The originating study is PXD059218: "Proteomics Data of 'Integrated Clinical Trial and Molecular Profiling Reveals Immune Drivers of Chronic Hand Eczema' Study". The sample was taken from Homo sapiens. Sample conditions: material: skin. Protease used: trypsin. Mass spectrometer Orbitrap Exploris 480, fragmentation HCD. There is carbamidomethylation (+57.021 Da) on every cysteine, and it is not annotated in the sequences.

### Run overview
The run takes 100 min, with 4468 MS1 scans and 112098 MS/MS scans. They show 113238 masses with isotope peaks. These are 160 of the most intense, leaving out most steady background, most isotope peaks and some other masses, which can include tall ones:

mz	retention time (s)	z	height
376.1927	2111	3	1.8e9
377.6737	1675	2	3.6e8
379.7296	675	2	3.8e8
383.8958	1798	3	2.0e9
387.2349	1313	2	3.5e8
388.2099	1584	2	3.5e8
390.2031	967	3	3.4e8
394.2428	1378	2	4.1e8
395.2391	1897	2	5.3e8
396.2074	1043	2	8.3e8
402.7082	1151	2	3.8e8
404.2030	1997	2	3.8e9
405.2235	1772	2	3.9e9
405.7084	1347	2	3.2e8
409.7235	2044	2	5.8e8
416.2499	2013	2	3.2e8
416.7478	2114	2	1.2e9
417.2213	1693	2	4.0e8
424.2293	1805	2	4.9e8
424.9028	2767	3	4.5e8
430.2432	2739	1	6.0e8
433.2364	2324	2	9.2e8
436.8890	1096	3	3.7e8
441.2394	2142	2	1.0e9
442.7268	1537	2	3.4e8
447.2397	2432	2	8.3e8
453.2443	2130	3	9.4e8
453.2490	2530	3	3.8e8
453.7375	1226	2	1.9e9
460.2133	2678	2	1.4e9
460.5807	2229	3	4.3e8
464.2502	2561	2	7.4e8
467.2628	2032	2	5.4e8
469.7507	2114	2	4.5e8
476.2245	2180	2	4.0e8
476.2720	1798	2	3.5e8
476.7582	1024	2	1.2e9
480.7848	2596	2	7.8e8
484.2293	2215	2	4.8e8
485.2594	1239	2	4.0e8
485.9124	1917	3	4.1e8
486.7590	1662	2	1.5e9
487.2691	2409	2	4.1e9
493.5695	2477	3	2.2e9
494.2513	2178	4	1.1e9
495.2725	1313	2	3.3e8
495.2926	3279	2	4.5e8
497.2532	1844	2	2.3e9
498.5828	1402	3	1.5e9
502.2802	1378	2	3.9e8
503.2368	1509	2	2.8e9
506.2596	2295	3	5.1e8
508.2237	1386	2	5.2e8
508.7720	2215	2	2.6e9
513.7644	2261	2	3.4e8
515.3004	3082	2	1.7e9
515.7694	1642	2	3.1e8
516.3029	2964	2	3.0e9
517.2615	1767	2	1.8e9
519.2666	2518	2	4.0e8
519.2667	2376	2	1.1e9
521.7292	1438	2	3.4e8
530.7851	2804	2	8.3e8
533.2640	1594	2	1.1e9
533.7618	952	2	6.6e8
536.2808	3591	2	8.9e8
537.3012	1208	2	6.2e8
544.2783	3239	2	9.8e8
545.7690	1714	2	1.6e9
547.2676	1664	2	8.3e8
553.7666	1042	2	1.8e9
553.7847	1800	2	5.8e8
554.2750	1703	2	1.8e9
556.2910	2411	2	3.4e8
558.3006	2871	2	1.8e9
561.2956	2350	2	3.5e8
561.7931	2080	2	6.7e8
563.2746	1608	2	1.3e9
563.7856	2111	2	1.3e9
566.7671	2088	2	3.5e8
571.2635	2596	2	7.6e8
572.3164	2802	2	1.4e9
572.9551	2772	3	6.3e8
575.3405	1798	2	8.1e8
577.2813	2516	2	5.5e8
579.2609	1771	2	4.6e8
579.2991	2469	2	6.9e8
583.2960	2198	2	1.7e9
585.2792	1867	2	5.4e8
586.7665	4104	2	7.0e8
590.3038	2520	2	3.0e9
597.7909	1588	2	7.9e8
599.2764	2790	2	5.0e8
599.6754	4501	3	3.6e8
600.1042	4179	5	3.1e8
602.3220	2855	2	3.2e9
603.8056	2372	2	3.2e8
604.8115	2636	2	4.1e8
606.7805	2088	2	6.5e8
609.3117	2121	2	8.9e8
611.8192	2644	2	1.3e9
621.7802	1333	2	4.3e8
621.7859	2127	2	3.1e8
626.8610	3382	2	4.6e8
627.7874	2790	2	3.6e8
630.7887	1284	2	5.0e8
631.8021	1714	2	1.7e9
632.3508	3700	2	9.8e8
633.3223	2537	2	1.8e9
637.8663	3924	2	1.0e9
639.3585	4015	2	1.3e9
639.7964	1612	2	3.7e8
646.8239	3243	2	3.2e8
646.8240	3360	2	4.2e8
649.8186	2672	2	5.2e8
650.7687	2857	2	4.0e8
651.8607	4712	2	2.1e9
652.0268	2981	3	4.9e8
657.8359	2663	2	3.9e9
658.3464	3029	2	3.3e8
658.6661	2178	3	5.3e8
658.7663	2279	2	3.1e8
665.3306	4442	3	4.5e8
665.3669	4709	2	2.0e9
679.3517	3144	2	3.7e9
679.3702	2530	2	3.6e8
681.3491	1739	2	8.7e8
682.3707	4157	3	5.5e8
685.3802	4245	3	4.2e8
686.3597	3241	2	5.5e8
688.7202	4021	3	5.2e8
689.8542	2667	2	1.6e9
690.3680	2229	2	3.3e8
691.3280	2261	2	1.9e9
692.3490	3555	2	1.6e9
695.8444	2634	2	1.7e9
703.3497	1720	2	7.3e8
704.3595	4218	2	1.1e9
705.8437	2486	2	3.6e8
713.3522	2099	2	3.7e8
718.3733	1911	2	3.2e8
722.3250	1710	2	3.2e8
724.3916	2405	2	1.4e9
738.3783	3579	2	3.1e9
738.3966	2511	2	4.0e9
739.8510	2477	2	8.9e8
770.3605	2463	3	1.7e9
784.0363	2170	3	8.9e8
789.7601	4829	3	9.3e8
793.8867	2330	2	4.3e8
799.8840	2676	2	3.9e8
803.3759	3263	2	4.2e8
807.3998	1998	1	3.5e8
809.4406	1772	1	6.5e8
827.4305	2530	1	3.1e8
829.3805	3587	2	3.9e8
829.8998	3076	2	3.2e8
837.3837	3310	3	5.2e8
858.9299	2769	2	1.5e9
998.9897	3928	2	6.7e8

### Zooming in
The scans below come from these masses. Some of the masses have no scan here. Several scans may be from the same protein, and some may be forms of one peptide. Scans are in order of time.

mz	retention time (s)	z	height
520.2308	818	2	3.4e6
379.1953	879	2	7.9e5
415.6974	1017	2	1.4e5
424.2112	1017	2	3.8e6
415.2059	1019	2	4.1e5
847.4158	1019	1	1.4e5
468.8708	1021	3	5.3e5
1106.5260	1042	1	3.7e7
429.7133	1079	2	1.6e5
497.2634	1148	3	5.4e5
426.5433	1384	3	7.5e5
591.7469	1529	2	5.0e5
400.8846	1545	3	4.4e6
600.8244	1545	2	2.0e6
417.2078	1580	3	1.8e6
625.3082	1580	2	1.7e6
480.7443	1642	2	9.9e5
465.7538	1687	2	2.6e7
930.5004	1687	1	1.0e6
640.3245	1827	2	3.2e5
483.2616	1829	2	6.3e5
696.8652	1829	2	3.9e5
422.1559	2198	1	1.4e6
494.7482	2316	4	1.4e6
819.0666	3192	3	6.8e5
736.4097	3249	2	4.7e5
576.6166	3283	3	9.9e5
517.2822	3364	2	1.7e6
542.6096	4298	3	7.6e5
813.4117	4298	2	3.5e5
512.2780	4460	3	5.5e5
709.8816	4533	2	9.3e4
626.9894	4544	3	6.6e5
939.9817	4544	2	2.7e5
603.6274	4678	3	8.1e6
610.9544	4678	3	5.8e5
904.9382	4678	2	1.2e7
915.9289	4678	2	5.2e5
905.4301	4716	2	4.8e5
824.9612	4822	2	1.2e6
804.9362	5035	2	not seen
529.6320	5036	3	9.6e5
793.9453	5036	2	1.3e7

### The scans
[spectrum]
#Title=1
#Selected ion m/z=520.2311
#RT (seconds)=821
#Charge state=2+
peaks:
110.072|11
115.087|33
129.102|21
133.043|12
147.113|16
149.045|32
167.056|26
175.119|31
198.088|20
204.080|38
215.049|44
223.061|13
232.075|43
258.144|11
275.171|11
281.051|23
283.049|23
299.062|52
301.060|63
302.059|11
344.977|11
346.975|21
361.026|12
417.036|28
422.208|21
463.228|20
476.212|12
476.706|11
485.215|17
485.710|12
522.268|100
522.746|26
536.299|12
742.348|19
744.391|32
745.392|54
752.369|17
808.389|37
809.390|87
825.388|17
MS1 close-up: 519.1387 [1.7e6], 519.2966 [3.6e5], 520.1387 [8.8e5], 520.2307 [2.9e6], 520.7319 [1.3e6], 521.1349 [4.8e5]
Assigned peaks: 147.113 (y1 +K) | 275.171 (y2 +Q) | 422.208 (y3 +M[+15.9949]) | 808.389 (y7) | 232.075 (b2 +AC) | 129.102 (y1-H2O) | 258.144 (y2-NH3) | 744.391 (y7-CH4SO) | 204.080 (a2) | 133.043 (imm(C(cam)))
Possible sequences:
#1 ACGSEIM[+15.9949]QK (prob. 99%)

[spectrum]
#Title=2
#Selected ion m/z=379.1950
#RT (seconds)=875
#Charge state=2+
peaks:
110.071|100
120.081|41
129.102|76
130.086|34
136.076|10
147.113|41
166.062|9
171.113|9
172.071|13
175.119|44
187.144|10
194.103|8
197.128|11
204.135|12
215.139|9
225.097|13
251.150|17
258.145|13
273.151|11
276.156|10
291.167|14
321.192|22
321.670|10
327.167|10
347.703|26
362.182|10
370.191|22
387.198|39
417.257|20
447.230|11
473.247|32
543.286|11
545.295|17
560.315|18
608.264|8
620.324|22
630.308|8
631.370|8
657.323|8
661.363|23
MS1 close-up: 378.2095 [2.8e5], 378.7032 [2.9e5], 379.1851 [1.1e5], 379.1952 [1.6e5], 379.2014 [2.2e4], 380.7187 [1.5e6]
Assigned peaks: 147.113 (y1 +K) | 204.135 (y2 +G) | 291.167 (y3 +S) | 620.324 (y6 +SEI) | 225.097 (b2 +HS) | 129.102 (y1-H2O) | 130.086 (y1-NH3) | 258.145 (y5-H2O++) | 370.191 (prec-H2O++) | 110.071 (imm(H))
Possible sequences:
#1 HSEISGK (prob. 99%)

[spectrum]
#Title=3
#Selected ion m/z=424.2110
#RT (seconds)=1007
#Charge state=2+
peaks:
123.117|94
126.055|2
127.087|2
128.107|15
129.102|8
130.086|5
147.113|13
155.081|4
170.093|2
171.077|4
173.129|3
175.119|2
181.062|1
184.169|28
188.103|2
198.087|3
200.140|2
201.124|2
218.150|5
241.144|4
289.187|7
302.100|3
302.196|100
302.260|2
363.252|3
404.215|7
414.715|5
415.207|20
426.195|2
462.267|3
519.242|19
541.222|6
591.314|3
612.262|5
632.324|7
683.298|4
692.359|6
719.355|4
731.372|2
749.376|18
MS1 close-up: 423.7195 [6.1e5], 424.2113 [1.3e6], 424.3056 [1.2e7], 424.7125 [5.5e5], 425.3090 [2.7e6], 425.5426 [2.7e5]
Assigned peaks: 147.113 (y1 +K) | 218.150 (y2 +A) | 289.187 (y3 +A) | 404.215 (y4 +D) | 519.242 (y5 +D) | 632.324 (y6 +L) | 719.355 (y7 +S) | 129.102 (y1-H2O) | 130.086 (y1-NH3) | 200.140 (y2-H2O) | 201.124 (y2-NH3) | 198.087 (b2-H2O) | 426.195 (b4-H2O) | 541.222 (b5-H2O) | 612.262 (b6-H2O) | 683.298 (b7-H2O) | 188.103 (a2) | 415.207 (prec-H2O++) | 302.100 (int. DDA)
Possible sequences:
#1 QSLDDAAK (prob. 99%)

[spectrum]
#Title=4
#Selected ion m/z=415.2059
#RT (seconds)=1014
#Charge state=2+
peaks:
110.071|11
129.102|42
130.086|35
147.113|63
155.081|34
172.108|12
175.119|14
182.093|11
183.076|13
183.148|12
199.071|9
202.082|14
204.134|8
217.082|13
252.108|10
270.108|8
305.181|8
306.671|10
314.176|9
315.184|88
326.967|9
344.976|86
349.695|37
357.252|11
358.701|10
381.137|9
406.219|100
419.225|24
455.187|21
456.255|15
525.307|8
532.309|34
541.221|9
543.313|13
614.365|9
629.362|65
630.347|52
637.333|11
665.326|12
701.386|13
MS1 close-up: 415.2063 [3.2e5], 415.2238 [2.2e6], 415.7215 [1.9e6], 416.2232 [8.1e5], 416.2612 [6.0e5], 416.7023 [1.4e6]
Assigned peaks: 147.113 (y1 +K) | 541.221 (b5) | 129.102 (y1-H2O) | 130.086 (y1-NH3) | 199.071 (b2-NH3)
Possible sequences:
#1 QSLD[-18.0106]DAAK (prob. 15%)
#2 QSLDD[-18.0106]AAK (prob. 15%)
The peaks do not settle the modification site.

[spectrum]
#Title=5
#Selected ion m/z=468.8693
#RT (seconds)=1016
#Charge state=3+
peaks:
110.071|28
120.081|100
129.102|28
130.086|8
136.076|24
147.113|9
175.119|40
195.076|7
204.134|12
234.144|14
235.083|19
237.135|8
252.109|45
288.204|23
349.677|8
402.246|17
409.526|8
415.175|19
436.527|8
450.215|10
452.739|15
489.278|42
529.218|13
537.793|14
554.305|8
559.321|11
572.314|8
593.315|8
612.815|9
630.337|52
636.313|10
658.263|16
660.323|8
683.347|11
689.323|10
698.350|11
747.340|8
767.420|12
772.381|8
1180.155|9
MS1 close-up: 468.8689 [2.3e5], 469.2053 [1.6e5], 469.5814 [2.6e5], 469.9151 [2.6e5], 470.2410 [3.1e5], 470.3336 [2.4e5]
Assigned peaks: no assignments
Possible sequences: no confident match

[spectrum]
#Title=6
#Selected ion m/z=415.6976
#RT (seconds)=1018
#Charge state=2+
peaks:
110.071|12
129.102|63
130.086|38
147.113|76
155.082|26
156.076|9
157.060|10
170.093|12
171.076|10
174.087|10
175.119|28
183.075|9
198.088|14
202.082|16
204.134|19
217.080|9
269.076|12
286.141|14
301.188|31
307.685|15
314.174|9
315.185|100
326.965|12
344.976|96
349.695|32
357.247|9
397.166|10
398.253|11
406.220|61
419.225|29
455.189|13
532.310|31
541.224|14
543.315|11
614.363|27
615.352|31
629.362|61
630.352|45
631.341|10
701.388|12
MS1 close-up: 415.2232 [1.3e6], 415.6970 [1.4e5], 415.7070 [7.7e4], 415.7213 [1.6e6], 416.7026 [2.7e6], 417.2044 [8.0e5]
Assigned peaks: 147.113 (y1 +K) | 129.102 (y1-H2O) | 130.086 (y1-NH3) | 171.076 (a2)
Possible sequences:
#1 [-17.0265]-QSLDDAAK (prob. 60%)

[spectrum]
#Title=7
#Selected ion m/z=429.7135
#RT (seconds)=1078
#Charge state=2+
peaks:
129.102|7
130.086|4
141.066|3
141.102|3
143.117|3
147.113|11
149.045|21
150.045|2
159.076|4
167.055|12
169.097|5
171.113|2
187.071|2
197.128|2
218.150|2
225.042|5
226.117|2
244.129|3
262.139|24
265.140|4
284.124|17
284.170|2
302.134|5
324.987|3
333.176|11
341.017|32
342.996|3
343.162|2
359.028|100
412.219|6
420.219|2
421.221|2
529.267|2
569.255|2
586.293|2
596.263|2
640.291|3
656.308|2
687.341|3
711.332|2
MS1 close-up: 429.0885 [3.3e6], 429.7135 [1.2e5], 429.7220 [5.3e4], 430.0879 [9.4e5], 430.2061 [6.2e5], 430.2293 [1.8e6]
Assigned peaks: 147.113 (y1 +K) | 218.150 (y2 +A) | 129.102 (y1-H2O) | 130.086 (y1-NH3) | 529.267 (y5-H2O)
Possible sequences:
#1 [-17.0265]-QSLEEAAK (prob. 90%)

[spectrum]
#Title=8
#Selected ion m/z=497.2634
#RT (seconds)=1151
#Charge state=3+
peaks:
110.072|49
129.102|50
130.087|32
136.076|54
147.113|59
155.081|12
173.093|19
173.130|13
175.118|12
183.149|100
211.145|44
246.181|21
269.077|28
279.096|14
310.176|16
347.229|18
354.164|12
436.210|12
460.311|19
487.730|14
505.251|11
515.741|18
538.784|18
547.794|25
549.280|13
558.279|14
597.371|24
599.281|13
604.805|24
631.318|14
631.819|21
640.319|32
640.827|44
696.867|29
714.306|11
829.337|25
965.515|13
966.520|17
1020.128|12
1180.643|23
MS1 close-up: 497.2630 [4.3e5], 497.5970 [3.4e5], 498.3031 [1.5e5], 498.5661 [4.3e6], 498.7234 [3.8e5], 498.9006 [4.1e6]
Assigned peaks: 147.113 (y1 +K) | 246.181 (y2 +V) | 347.229 (y3 +T) | 460.311 (y4 +I) | 597.371 (y5 +H) | 965.515 (y9) | 604.805 (y11++ +DQ) | 640.319 (y12++ +A) | 696.867 (y13++ +L) | 211.145 (b2 +PL) | 515.741 (b10++) | 129.102 (y1-H2O) | 130.087 (y1-NH3) | 538.784 (y10-NH3++) | 631.318 (y12-H2O++) | 183.149 (a2) | 110.072 (imm(H)) | 631.819 (y12-H2O++ isotope) | 640.827 (y12++ isotope)
Possible sequences:
#1 PLADQGSSHHITVK (prob. 99%)

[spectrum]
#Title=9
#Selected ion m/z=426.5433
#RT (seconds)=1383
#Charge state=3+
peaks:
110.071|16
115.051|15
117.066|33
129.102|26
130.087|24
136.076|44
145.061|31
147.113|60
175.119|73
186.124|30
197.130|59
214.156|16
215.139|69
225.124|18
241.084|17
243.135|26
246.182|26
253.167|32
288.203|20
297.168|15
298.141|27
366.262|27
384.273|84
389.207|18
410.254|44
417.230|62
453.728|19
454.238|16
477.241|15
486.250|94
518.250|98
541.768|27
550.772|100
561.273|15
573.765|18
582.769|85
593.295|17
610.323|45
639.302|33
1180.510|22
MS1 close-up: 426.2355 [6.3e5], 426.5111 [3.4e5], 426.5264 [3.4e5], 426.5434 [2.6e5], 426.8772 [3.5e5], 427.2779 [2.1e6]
Assigned peaks: 175.119 (y1 +R) | 389.207 (y6++) | 453.728 (y7++ +E) | 518.250 (y8++ +E) | 582.769 (y9++ +E) | 243.135 (b2 +LE) | 486.250 (y8-CH4SO++) | 550.772 (y9-CH4SO++) | 573.765 (y9-H2O++) | 225.124 (b2-H2O) | 215.139 (a2)
Possible sequences:
#1 LEEELEGM[+15.9949]RR (prob. 99%)

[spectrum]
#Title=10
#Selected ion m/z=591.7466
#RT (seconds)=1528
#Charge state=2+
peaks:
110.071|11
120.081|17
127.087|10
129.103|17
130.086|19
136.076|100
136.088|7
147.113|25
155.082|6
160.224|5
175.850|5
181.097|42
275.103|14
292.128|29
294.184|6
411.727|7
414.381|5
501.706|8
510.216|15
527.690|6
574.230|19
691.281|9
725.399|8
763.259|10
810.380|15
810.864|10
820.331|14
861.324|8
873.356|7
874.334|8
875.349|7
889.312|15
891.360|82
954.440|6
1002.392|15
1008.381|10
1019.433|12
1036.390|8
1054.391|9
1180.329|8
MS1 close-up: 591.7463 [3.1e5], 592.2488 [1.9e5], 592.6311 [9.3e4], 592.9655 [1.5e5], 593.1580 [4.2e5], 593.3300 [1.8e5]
Assigned peaks: 147.113 (y1 +K) | 294.184 (y2 +F) | 820.331 (y6) | 891.360 (y7 +A) | 1019.433 (y8 +Q) | 510.216 (y8++) | 292.128 (b2 +YQ) | 889.312 (b7) | 1036.390 (b8 +F) | 129.103 (y1-H2O) | 130.086 (y1-NH3) | 873.356 (y7-H2O) | 874.334 (y7-NH3) | 1002.392 (y8-NH3) | 501.706 (y8-NH3++) | 275.103 (b2-NH3) | 861.324 (a7) | 120.081 (imm(F)) | 136.076 (imm(Y))
Possible sequences:
#1 YQAECSQFK + a sodium ion in place of a proton (+21.982 Da) (site open) (prob. 90%)

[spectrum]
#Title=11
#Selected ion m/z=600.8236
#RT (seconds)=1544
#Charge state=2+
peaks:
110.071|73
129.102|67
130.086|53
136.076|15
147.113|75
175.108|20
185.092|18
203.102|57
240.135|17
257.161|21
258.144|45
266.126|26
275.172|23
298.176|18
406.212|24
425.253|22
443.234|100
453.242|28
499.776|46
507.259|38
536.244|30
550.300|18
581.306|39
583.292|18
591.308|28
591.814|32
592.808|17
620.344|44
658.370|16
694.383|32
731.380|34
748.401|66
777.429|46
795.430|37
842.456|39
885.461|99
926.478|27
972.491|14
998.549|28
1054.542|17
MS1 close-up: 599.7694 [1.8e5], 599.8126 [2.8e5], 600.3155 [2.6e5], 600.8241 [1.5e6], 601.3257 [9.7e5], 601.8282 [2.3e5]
Assigned peaks: 147.113 (y1 +K) | 275.172 (y2 +Q) | 406.212 (y3 +M) | 507.259 (y4 +T) | 620.344 (y5 +L) | 748.401 (y6 +Q) | 885.461 (y7 +H) | 443.234 (y7++) | 998.549 (y8 +I) | 499.776 (y8++) | 550.300 (y9++ +T) | 203.102 (b2 +TT) | 453.242 (b4 +IH) | 581.306 (b5 +Q) | 694.383 (b6 +L) | 795.430 (b7 +T) | 926.478 (b8 +M) | 1054.542 (b9 +Q) | 129.102 (y1-H2O) | 130.086 (y1-NH3) | 257.161 (y2-H2O) | 258.144 (y2-NH3) | 731.380 (y6-NH3) | 185.092 (b2-H2O) | 298.176 (b3-H2O) | 777.429 (b7-H2O) | 175.108 (a2) | 425.253 (a4) | 591.814 (prec-H2O++) | 266.126 (int. HQ) | 110.071 (imm(H))
Possible sequences:
#1 TTIHQLTMQK (prob. 99%)

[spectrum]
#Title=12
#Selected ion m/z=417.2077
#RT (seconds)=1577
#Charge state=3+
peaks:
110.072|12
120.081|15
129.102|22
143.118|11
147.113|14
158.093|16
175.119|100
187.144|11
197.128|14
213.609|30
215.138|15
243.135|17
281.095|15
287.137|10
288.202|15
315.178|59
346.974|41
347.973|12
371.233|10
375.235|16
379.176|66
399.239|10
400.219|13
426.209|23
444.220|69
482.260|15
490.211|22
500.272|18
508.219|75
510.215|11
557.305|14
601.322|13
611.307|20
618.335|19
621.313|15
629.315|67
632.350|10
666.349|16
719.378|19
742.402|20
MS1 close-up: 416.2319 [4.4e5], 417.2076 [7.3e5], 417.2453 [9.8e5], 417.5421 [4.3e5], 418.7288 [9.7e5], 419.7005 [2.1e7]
Assigned peaks: 175.119 (y1 +R) | 379.176 (y3 +GM[+15.9949]) | 508.219 (y4 +E) | 371.233 (b3 +KLE) | 500.272 (b4 +E) | 629.315 (b5 +E) | 742.402 (b6 +L) | 158.093 (y1-NH3) | 315.178 (y3-CH4SO) | 444.220 (y4-CH4SO) | 490.211 (y4-H2O) | 557.305 (y5-CH4SO) | 482.260 (b4-H2O) | 611.307 (b5-H2O) | 601.322 (a5) | 215.138 (int. LE-CO) | 243.135 (int. LE)
Possible sequences:
#1 KLEEELEGM[+15.9949]R (prob. 99%)

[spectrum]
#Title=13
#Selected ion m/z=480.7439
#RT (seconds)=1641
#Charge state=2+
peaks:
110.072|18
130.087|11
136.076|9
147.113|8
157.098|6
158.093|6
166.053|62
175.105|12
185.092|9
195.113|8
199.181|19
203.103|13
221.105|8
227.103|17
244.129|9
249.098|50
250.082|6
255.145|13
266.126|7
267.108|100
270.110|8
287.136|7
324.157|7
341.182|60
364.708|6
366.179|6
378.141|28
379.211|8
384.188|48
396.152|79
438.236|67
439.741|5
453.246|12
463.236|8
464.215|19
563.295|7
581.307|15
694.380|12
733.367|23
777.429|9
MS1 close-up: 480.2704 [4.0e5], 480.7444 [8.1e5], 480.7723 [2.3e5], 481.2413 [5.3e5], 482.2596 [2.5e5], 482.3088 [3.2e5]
Relative to scan 11, the neutral mass is about 240.16 Da lighter. The peaks in common include that scan's b2, b4 and b5. Moved by the same mass: that scan's y3 to 166.053 (y1 here).
Assigned peaks: 166.053 (y1 +M[+15.9949]) | 203.103 (b2 +TT) | 453.246 (b4 +IH) | 581.307 (b5 +Q) | 185.092 (b2-H2O) | 563.295 (b5-H2O) | 777.429 (b7-H2O) | 175.105 (a2) | 379.211 (int. IHQ) | 110.072 (imm(H))
Possible sequences:
#1 TTIHQLTM[+15.9949] (prob. 99%)

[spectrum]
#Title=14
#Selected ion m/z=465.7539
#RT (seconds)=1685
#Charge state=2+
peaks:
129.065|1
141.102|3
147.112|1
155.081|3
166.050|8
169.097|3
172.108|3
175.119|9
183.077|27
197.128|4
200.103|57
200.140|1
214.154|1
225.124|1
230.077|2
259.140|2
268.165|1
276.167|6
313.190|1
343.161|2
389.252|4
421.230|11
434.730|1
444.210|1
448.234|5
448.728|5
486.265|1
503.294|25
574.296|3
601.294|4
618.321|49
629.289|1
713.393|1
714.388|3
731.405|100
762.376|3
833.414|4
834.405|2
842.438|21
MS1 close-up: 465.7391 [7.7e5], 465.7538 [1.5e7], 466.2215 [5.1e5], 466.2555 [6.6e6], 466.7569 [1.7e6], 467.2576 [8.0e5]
Assigned peaks: 175.119 (y1 +R) | 276.167 (y2 +T) | 389.252 (y3 +L) | 503.294 (y4 +N) | 618.321 (y5 +D) | 731.405 (y6 +I) | 200.103 (b2 +AQ) | 313.190 (b3 +I) | 259.140 (y2-NH3) | 486.265 (y4-NH3) | 601.294 (y5-NH3) | 713.393 (y6-H2O) | 842.438 (y7-NH3) | 421.230 (y7-H2O++) | 183.077 (b2-NH3) | 172.108 (a2) | 230.077 (int. DN) | 343.161 (int. IDN) | 444.210 (int. DNLT)
Possible sequences:
#1 AQIDNLTR (prob. 99%)

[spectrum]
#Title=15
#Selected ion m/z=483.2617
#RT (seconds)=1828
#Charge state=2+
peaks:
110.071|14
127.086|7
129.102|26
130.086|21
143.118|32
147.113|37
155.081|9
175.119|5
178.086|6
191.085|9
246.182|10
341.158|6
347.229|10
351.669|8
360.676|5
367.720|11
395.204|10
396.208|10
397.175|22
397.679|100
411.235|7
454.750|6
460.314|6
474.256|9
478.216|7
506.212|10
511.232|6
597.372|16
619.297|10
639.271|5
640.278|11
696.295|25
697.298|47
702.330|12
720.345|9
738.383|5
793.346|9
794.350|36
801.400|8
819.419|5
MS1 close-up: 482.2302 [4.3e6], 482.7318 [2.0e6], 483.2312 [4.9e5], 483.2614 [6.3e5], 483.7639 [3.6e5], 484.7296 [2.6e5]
Relative to scan 8, this peptide measures about 524.26 Da lighter. Recurring here: that scan's y1, y2, y3, y4 and y5.
Assigned peaks: 147.113 (y1 +K) | 246.182 (y2 +V) | 347.229 (y3 +T) | 460.314 (y4 +I) | 597.372 (y5 +H) | 367.720 (y6++ +H) | 411.235 (y7++ +S) | 454.750 (y8++ +S) | 506.212 (b5) | 619.297 (b6 +I) | 720.345 (b7 +T) | 360.676 (b7++) | 819.419 (b8 +V) | 129.102 (y1-H2O) | 130.086 (y1-NH3) | 702.330 (b7-H2O) | 351.669 (b7-H2O++) | 801.400 (b8-H2O) | 478.216 (a5) | 474.256 (prec-H2O++) | 110.071 (imm(H))
Possible sequences:
#1 GSSHHITVK (prob. 99%)

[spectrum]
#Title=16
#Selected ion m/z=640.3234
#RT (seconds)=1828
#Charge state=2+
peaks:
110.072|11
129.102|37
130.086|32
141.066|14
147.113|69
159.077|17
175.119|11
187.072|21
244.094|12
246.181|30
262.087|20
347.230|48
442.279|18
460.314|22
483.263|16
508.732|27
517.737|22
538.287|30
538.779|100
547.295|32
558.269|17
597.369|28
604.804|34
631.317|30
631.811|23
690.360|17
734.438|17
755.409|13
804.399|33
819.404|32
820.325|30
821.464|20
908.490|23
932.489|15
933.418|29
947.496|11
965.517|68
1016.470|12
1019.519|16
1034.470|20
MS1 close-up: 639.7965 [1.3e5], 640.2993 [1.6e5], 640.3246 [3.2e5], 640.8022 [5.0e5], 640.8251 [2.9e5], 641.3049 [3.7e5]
Against scan 8, the neutral mass is about 210.14 Da lighter. Recurring here: that scan's y1, y2, y3, y4, y5, y9 and y11++.
Assigned peaks: 147.113 (y1 +K) | 246.181 (y2 +V) | 347.230 (y3 +T) | 460.314 (y4 +I) | 597.369 (y5 +H) | 734.438 (y6 +H) | 821.464 (y7 +S) | 908.490 (y8 +S) | 965.517 (y9 +G) | 483.263 (y9++) | 547.295 (y10++ +Q) | 604.804 (y11++ +D) | 187.072 (b2 +AD) | 820.325 (b8) | 933.418 (b9 +I) | 1034.470 (b10 +T) | 517.737 (b10++) | 129.102 (y1-H2O) | 130.086 (y1-NH3) | 947.496 (y9-H2O) | 538.287 (y10-H2O++) | 538.779 (y10-NH3++) | 508.732 (b10-H2O++) | 558.269 (b11-H2O++) | 159.077 (a2) | 631.317 (prec-H2O++) | 631.811 (prec-NH3++) | 244.094 (int. DQ) | 110.072 (imm(H))
Possible sequences:
#1 ADQGSSHHITVK (prob. 99%)

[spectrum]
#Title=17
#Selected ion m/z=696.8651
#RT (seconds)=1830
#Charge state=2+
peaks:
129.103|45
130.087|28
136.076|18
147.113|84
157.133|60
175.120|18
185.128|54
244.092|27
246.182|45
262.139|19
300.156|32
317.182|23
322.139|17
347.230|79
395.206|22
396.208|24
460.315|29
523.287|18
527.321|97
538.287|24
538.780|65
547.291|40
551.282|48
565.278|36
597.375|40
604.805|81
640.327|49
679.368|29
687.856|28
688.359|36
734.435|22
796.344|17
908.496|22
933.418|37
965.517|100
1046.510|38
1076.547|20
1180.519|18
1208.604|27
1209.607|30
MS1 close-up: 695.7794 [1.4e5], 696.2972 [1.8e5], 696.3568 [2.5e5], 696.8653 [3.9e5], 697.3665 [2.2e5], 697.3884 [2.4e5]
Compared with scan 8, the neutral mass is about 97.05 Da lighter. Recurring here: scan 8's y1, y2, y3, y4, y5, y9, y11++ and y12++.
Assigned peaks: 147.113 (y1 +K) | 246.182 (y2 +V) | 347.230 (y3 +T) | 460.315 (y4 +I) | 597.375 (y5 +H) | 734.435 (y6 +H) | 908.496 (y8 +SS) | 965.517 (y9 +G) | 547.291 (y10++ +Q) | 1208.604 (y11 +D) | 604.805 (y11++) | 640.327 (y12++ +A) | 185.128 (b2 +LA) | 300.156 (b3 +D) | 933.418 (b9) | 1046.510 (b10 +I) | 129.103 (y1-H2O) | 130.087 (y1-NH3) | 1076.547 (y10-NH3) | 538.287 (y10-H2O++) | 538.780 (y10-NH3++) | 565.278 (b11-H2O++) | 157.133 (a2) | 687.856 (prec-H2O++) | 688.359 (prec-NH3++) | 244.092 (int. DQ) | 1209.607 (y11 isotope)
Possible sequences:
#1 LADQGSSHHITVK (prob. 99%)

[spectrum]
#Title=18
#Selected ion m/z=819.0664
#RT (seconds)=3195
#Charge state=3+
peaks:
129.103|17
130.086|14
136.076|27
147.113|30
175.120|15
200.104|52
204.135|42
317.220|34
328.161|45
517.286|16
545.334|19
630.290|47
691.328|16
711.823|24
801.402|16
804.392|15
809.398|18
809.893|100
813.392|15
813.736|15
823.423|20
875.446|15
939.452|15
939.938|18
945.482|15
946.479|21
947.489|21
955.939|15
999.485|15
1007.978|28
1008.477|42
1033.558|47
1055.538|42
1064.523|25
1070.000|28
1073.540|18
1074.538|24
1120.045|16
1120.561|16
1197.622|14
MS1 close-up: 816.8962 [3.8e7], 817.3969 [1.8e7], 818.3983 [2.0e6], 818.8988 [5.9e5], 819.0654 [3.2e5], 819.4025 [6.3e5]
Assigned peaks: no assignments
Possible sequences: no reliable match

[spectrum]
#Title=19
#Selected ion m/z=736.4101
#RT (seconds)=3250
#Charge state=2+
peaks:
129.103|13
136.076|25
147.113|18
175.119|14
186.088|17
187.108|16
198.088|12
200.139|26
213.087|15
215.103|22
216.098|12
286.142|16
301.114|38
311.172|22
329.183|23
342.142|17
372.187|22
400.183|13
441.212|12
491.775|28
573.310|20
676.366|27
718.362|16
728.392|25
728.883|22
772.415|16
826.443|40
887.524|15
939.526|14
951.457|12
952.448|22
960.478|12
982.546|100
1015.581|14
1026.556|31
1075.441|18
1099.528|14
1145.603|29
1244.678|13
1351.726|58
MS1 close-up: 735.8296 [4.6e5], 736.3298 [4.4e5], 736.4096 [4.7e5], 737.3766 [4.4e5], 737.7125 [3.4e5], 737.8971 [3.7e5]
Assigned peaks: 147.113 (y1 +K) | 887.524 (y8) | 1015.581 (y9 +Q) | 1244.678 (y11 +TQ) | 329.183 (b3 +NLT) | 129.103 (y1-H2O) | 311.172 (b3-H2O) | 200.139 (a2)
Possible sequences:
#1 NLTQQLEQASIVK (prob. 85%)

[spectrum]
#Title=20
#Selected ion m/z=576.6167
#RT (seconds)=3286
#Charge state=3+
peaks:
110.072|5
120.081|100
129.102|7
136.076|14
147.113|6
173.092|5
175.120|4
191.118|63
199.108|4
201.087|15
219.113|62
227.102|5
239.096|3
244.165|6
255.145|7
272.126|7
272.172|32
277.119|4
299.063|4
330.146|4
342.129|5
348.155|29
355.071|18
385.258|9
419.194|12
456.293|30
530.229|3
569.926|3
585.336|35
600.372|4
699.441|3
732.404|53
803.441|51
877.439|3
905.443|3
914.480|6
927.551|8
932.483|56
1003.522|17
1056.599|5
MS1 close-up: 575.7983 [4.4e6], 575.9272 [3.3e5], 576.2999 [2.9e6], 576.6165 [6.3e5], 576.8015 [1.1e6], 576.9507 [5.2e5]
Assigned peaks: 147.113 (y1 +K) | 905.443 (y7) | 419.194 (b4) | 129.102 (y1-H2O) | 530.229 (b5-NH3) | 244.165 (a3) | 136.076 (imm(Y))
Possible sequences:
#1 VTAM[+15.9949]QLYECQLIDK (prob. 60%)

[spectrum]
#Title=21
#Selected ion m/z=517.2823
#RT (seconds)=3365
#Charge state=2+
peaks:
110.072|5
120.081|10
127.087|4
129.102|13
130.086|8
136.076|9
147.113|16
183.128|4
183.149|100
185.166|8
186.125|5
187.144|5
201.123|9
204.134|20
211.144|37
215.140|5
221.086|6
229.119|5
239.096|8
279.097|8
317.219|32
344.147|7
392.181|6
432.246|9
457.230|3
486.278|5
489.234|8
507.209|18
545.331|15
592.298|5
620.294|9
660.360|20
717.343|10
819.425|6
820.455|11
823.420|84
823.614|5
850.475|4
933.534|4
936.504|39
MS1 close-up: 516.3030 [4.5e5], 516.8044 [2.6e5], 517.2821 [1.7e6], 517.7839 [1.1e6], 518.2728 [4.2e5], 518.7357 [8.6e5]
Assigned peaks: 147.113 (y1 +K) | 204.134 (y2 +G) | 317.219 (y3 +L) | 432.246 (y4 +D) | 545.331 (y5 +L) | 660.360 (y6 +D) | 823.420 (y7 +Y) | 936.504 (y8 +L) | 211.144 (b2 +PL) | 489.234 (b4 +YD) | 717.343 (b6 +LD) | 129.102 (y1-H2O) | 130.086 (y1-NH3) | 186.125 (y2-H2O) | 183.149 (a2) | 201.123 (int. DL-CO) | 229.119 (int. DL) | 279.097 (int. YD) | 344.147 (int. DLD) | 392.181 (int. LYD) | 457.230 (int. DLDL) | 507.209 (int. YDLD) | 136.076 (imm(Y))
Possible sequences:
#1 PLYDLDLGK (prob. 99%)

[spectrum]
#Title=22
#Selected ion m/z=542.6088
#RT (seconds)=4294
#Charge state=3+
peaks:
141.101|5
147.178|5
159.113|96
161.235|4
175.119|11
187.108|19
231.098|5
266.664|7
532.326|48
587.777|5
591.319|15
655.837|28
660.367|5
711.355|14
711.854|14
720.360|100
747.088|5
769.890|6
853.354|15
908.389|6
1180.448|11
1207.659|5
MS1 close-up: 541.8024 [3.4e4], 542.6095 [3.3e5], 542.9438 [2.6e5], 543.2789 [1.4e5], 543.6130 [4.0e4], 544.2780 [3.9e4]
Assigned peaks: 175.119 (y1 +R) | 532.326 (y4 +PFL) | 266.664 (y4++) | 591.319 (y10++) | 655.837 (y11++ +E) | 720.360 (y12++ +E) | 769.890 (y13++ +V) | 187.108 (b2 +SV) | 853.354 (b8) | 711.355 (y12-H2O++) | 711.854 (y12-NH3++) | 159.113 (a2)
Possible sequences:
#1 SVEEVASEIQPFLR with a sodium ion in place of a proton (+21.982 Da) (unlocalised) (prob. 90%)

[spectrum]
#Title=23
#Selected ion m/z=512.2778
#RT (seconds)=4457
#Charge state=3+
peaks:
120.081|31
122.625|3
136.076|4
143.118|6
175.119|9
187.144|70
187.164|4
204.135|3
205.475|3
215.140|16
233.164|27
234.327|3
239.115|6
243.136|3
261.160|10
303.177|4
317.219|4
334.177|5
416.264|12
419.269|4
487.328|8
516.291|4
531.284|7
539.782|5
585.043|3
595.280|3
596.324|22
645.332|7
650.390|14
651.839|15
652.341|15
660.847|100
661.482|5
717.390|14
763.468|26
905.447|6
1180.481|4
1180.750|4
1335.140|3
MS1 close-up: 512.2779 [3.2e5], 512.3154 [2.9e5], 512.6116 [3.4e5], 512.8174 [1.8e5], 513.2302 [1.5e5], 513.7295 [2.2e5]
Assigned peaks: no assignments
Possible sequences: none found

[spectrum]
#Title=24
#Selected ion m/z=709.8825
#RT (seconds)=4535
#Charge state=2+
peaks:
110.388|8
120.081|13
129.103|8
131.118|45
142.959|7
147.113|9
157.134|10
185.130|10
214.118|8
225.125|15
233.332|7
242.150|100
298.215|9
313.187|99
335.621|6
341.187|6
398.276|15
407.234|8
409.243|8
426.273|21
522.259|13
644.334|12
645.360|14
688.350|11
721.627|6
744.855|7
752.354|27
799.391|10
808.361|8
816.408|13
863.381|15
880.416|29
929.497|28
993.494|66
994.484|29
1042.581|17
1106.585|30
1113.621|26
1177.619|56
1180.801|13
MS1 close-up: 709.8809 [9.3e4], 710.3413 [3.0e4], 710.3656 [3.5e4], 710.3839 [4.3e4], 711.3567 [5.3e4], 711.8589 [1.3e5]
Assigned peaks: 147.113 (y1 +K) | 407.234 (y3 +M[+15.9949]L) | 522.259 (y4 +D) | 752.354 (y6 +TE) | 880.416 (y7 +Q) | 993.494 (y8 +L) | 1106.585 (y9 +I) | 1177.619 (y10 +A) | 242.150 (b2 +LQ) | 313.187 (b3 +A) | 426.273 (b4 +I) | 129.103 (y1-H2O) | 688.350 (y6-CH4SO) | 816.408 (y7-CH4SO) | 863.381 (y7-NH3) | 929.497 (y8-CH4SO) | 1042.581 (y9-CH4SO) | 1113.621 (y10-CH4SO) | 644.334 (y11-H2O++) | 225.125 (b2-NH3) | 409.243 (b4-NH3) | 398.276 (a4) | 157.134 (int. AI-CO) | 185.130 (int. AI) | 298.215 (int. AIL)
Possible sequences:
#1 LQAILQTEDM[+15.9949]LK (prob. 99%)

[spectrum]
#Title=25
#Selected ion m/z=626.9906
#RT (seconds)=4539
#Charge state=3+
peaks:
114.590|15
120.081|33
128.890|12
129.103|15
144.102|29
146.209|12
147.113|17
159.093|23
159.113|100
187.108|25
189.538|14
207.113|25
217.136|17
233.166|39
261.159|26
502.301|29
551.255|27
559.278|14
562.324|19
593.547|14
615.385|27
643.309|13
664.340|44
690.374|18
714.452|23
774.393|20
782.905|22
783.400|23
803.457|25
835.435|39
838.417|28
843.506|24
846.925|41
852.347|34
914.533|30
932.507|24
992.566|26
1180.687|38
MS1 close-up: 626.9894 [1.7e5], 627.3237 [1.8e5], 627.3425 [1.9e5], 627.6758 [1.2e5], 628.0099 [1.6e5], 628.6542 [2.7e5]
Assigned peaks: 147.113 (y1 +K) | 502.301 (y4 +NQL) | 615.385 (y5 +L) | 714.452 (y6 +V) | 843.506 (y7 +E) | 914.533 (y8 +A) | 782.905 (y14++) | 846.925 (y15++ +Q) | 187.108 (b2 +SV) | 852.347 (b8) | 129.103 (y1-H2O) | 774.393 (y14-NH3++) | 838.417 (y15-NH3++) | 159.113 (a2) | 783.400 (y14++ isotope)
Possible sequences:
#1 SVQNDSQAIAEVLNQLK and a sodium ion in place of a proton (+21.982 Da), position not fixed by the fragments (prob. 90%)

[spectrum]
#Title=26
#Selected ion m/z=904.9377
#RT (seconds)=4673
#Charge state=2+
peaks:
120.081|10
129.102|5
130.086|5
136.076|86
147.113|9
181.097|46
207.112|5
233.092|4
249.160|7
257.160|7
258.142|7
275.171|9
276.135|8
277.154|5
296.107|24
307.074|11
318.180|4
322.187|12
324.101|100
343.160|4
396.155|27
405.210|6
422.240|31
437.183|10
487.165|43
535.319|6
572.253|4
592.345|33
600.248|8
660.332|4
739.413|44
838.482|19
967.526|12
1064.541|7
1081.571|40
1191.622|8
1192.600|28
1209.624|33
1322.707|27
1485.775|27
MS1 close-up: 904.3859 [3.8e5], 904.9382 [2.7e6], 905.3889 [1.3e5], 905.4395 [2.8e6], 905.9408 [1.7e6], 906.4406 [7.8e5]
Assigned peaks: 147.113 (y1 +K) | 275.171 (y2 +Q) | 422.240 (y3 +F) | 535.319 (y4 +L) | 592.345 (y5 +G) | 739.413 (y6 +F) | 838.482 (y7 +V) | 967.526 (y8 +E) | 1081.571 (y9 +N) | 1209.624 (y10 +Q) | 1322.707 (y11 +L) | 1485.775 (y12 +Y) | 324.101 (b2 +YC) | 487.165 (b3 +Y) | 600.248 (b4 +L) | 129.102 (y1-H2O) | 130.086 (y1-NH3) | 257.160 (y2-H2O) | 258.142 (y2-NH3) | 405.210 (y3-NH3) | 1064.541 (y9-NH3) | 1191.622 (y10-H2O) | 1192.600 (y10-NH3) | 296.107 (a2) | 572.253 (a4) | 249.160 (int. YL-CO) | 276.135 (int. FQ) | 277.154 (int. YL) | 318.180 (int. FGL) | 343.160 (int. NEV) | 437.183 (int. CYL) | 120.081 (imm(F)) | 136.076 (imm(Y))
Possible sequences:
#1 YCYLQNEVFGLFQK (prob. 99%)

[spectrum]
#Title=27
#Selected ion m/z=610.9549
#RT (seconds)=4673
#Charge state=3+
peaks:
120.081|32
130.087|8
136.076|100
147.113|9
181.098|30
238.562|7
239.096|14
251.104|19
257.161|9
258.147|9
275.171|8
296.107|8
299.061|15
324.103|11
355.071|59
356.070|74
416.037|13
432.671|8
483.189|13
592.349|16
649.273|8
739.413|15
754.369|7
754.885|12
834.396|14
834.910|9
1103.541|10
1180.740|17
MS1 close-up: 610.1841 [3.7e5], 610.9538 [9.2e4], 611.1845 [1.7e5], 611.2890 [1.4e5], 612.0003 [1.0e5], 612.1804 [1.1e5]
Against scan 26, the neutral mass is about 21.98 Da heavier. Shared peaks include that scan's b2, y1, y2, y5 and y6. Shifted by that mass: scan 26's y9 to 1103.541.
Assigned peaks: 147.113 (y1 +K) | 275.171 (y2 +Q) | 592.349 (y5 +GLF) | 739.413 (y6 +F) | 1103.541 (y9 +NE[+21.9819]V) | 754.369 (y12++ +YLQ) | 834.396 (y13++ +C) | 324.103 (b2 +YC) | 130.087 (y1-NH3) | 257.161 (y2-H2O) | 258.147 (y2-NH3) | 296.107 (a2) | 120.081 (imm(F)) | 136.076 (imm(Y))
Possible sequences:
#1 YCYLQNEVFGLFQK with a sodium ion in place of a proton (+21.982 Da) (unlocalised) (prob. 90%)

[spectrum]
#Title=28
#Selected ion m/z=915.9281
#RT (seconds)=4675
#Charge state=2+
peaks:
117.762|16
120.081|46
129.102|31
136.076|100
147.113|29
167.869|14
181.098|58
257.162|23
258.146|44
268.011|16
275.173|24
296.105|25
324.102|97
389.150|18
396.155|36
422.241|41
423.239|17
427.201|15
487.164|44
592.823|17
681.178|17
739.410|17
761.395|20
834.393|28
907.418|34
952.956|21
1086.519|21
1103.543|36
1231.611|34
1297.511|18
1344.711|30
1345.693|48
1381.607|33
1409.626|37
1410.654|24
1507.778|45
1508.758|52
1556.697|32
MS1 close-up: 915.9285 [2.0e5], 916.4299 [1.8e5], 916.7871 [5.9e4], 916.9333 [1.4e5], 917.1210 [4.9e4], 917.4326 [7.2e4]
The same neutral mass as scan 27, in a different charge state and at about the same time. Shared peaks include scan 27's b2, y1, y2, y6, y9 and y13++.
Assigned peaks: 147.113 (y1 +K) | 275.173 (y2 +Q) | 422.241 (y3 +F) | 739.410 (y6 +FGL) | 1103.543 (y9 +NE[+21.9819]V) | 1231.611 (y10 +Q) | 1344.711 (y11 +L) | 1507.778 (y12 +Y) | 834.393 (y13++ +C) | 324.102 (b2 +YC) | 487.164 (b3 +Y) | 1409.626 (b11) | 1556.697 (b12 +F) | 129.102 (y1-H2O) | 257.162 (y2-H2O) | 258.146 (y2-NH3) | 1086.519 (y9-NH3) | 296.105 (a2) | 907.418 (prec-NH3++) | 120.081 (imm(F)) | 136.076 (imm(Y))
Possible sequences:
#1 YCYLQNEVFGLFQK with a sodium ion in place of a proton (+21.982 Da); the site is not settled (prob. 90%)

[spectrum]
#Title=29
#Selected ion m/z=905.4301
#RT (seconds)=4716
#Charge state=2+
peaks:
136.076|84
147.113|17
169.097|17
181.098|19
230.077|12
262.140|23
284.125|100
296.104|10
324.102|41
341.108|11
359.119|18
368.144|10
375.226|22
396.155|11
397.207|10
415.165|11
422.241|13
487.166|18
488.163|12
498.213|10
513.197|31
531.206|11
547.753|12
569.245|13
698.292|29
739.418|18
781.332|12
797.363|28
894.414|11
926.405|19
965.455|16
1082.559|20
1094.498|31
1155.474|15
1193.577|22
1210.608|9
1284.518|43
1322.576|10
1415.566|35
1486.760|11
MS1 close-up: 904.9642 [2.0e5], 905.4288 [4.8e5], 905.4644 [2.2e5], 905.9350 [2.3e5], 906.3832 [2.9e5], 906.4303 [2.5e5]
Against scan 26, the neutral mass is about 0.98 Da heavier. Recurring here: scan 26's b2, b3, y1, y3 and y6. Moved by the same mass: scan 26's y9 to 1082.559, y10 to 1210.608, y12 to 1486.760.
Assigned peaks: 147.113 (y1 +K) | 422.241 (y3 +FQ) | 739.418 (y6 +FGL) | 1082.559 (y9 +N[+0.9840]EV) | 1210.608 (y10 +Q) | 1486.760 (y12 +YL) | 324.102 (b2 +YC) | 487.166 (b3 +Y) | 1193.577 (y10-NH3) | 296.104 (a2) | 136.076 (imm(Y))
Possible sequences:
#1 YCYLQN[+0.9840]EVFGLFQK (prob. 95%)

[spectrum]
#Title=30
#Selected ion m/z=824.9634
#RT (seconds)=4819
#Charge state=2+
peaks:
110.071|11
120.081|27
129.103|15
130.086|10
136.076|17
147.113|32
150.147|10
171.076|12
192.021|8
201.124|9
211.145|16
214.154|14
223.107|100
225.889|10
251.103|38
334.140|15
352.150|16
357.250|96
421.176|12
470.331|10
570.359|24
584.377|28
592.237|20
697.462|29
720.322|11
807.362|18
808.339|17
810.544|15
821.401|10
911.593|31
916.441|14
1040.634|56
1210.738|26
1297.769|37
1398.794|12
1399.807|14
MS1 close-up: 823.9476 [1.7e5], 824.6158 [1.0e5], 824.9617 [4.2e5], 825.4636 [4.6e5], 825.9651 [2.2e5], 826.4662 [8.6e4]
Assigned peaks: 147.113 (y1 +K) | 357.250 (y3 +PI) | 470.331 (y4 +I) | 584.377 (y5 +N) | 697.462 (y6 +L) | 810.544 (y7 +L) | 911.593 (y8 +T) | 1040.634 (y9 +E) | 1210.738 (y11 +GL) | 1297.769 (y12 +S) | 251.103 (b2 +SY) | 352.150 (b3 +T) | 129.103 (y1-H2O) | 130.086 (y1-NH3) | 334.140 (b3-H2O) | 421.176 (b4-H2O) | 720.322 (b7-H2O) | 223.107 (a2) | 211.145 (int. IP) | 136.076 (imm(Y))
Possible sequences:
#1 SYTSGLETLLNIPIK (prob. 99%)

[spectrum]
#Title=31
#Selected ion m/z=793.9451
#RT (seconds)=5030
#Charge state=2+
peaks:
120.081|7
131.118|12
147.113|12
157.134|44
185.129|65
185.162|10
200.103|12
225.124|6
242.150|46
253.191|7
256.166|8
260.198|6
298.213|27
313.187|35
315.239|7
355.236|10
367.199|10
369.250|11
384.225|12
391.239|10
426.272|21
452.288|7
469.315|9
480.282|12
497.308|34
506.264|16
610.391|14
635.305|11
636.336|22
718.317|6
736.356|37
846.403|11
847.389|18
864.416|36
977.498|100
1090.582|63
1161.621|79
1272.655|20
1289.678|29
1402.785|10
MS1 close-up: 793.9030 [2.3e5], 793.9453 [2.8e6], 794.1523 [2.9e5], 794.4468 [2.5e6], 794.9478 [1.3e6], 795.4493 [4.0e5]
Assigned peaks: 147.113 (y1 +K) | 260.198 (y2 +L) | 391.239 (y3 +M) | 506.264 (y4 +D) | 635.305 (y5 +E) | 736.356 (y6 +T) | 864.416 (y7 +Q) | 977.498 (y8 +L) | 1090.582 (y9 +I) | 1161.621 (y10 +A) | 1289.678 (y11 +Q) | 185.129 (b2 +AL) | 298.213 (b3 +L) | 426.272 (b4 +Q) | 497.308 (b5 +A) | 610.391 (b6 +I) | 846.403 (y7-H2O) | 847.389 (y7-NH3) | 1272.655 (y11-NH3) | 636.336 (y11-H2O++) | 480.282 (b5-NH3) | 157.134 (a2) | 469.315 (a5) | 200.103 (int. QA) | 242.150 (int. LQ) | 313.187 (int. LQA) | 355.236 (int. LLQ)
Possible sequences:
#1 ALLQAILQTEDMLK (prob. 99%)

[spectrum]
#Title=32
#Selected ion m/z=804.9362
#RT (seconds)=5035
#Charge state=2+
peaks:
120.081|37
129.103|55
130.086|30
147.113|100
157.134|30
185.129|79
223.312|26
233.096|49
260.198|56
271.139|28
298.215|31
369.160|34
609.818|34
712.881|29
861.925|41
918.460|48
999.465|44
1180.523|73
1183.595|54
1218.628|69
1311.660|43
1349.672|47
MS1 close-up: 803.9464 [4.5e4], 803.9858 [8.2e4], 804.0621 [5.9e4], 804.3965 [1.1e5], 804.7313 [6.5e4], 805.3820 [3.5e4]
Against scan 31, the neutral mass is about 21.98 Da heavier. The peaks in common include scan 31's b2, b3, y1 and y2. Shifted by that mass: scan 31's y8 to 999.465, y10 to 1183.595, y11 to 1311.660.
Assigned peaks: 147.113 (y1 +K) | 260.198 (y2 +L) | 999.465 (y8) | 1183.595 (y10 +AI) | 1311.660 (y11 +Q) | 712.881 (y12++ +L) | 185.129 (b2 +AL) | 298.215 (b3 +L) | 1218.628 (b11) | 1349.672 (b12 +M) | 129.103 (y1-H2O) | 130.086 (y1-NH3) | 157.134 (a2)
Possible sequences:
#1 ALLQAILQTEDMLK, carrying a sodium ion in place of a proton (+21.982 Da) at an undetermined site (prob. 90%)

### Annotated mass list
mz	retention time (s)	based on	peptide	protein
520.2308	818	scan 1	ACGSEIM[+15.9949]QK	DSP
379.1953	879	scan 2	HSEISGK	DSP
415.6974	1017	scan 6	[-17.0265]-QSLDDAAK (uncertain)	DSP, if the peptide is right
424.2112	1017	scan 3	QSLDDAAK	DSP
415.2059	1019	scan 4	QSLD[-18.0106]DAAK (only a guess)	DSP, if the peptide is right
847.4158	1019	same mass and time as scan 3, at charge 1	QSLDDAAK	DSP
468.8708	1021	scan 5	unknown	-
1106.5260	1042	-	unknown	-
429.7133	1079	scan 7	[-17.0265]-QSLEEAAK	DSP
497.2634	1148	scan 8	PLADQGSSHHITVK	DSP
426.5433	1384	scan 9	LEEELEGM[+15.9949]RR	DSP
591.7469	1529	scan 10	YQAECSQFK, carrying a sodium ion in place of a proton (+21.982 Da) at an undetermined site	DSP
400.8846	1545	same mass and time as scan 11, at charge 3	TTIHQLTMQK	DSP
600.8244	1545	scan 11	TTIHQLTMQK	DSP
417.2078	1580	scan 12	KLEEELEGM[+15.9949]R	DSP
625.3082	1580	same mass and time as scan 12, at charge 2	KLEEELEGM[+15.9949]R	DSP
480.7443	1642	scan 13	TTIHQLTM[+15.9949]	DSP
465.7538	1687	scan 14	AQIDNLTR	DSP
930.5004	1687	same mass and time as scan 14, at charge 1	AQIDNLTR	DSP
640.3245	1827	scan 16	ADQGSSHHITVK	DSP
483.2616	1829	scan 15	GSSHHITVK	DSP
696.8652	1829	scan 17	LADQGSSHHITVK	DSP
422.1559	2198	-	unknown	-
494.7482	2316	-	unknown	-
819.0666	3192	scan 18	unknown	-
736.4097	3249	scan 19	NLTQQLEQASIVK	DSP
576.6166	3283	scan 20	VTAM[+15.9949]QLYECQLIDK (uncertain)	DSP, if the peptide is right
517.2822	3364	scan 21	PLYDLDLGK	DSP
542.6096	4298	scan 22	SVEEVASEIQPFLR plus a sodium ion in place of a proton (+21.982 Da), site not determined	DSP
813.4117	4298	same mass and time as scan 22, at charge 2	SVEEVASEIQPFLR + a sodium ion in place of a proton (+21.982 Da) (site open)	DSP
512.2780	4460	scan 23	unknown	-
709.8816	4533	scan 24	LQAILQTEDM[+15.9949]LK	DSP
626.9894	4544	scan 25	SVQNDSQAIAEVLNQLK with a sodium ion in place of a proton (+21.982 Da) (unlocalised)	DSP
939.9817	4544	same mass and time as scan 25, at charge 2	SVQNDSQAIAEVLNQLK with a sodium ion in place of a proton (+21.982 Da); the site is not settled	DSP
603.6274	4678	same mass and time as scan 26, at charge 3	YCYLQNEVFGLFQK	DSP
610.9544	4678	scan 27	YCYLQNEVFGLFQK, carrying a sodium ion in place of a proton (+21.982 Da) at an undetermined site	DSP
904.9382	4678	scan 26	YCYLQNEVFGLFQK	DSP
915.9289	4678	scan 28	YCYLQNEVFGLFQK with a sodium ion in place of a proton (+21.982 Da); the site is not settled	DSP
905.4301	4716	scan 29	YCYLQN[+0.9840]EVFGLFQK	DSP
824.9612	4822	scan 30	SYTSGLETLLNIPIK	DSP
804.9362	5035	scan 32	ALLQAILQTEDMLK + a sodium ion in place of a proton (+21.982 Da) (site open)	DSP
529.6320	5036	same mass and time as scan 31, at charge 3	ALLQAILQTEDMLK	DSP
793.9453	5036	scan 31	ALLQAILQTEDMLK	DSP

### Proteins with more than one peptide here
- Scans 1, 2, 3, 7, 8, 9, 10, 11, 12, 13, 14, 15, 16, 17, 19, 21, 22, 24, 25, 26, 27, 28, 29, 30, 31 and 32: 22 peptides of Desmoplakin (DSP, P15924). These scans cover residues 692-705, 711-727, 739-752, 772-785, 847-855, 934-940, 967-981, 1065-1073, 1279-1287, 1311-1318, 1375-1384, 1393-1400, 1467-1474, 1593-1603, 1614-1626 and 2000-2013 of its 2871 residues. Scans 4, 6 and 20 may belong here too.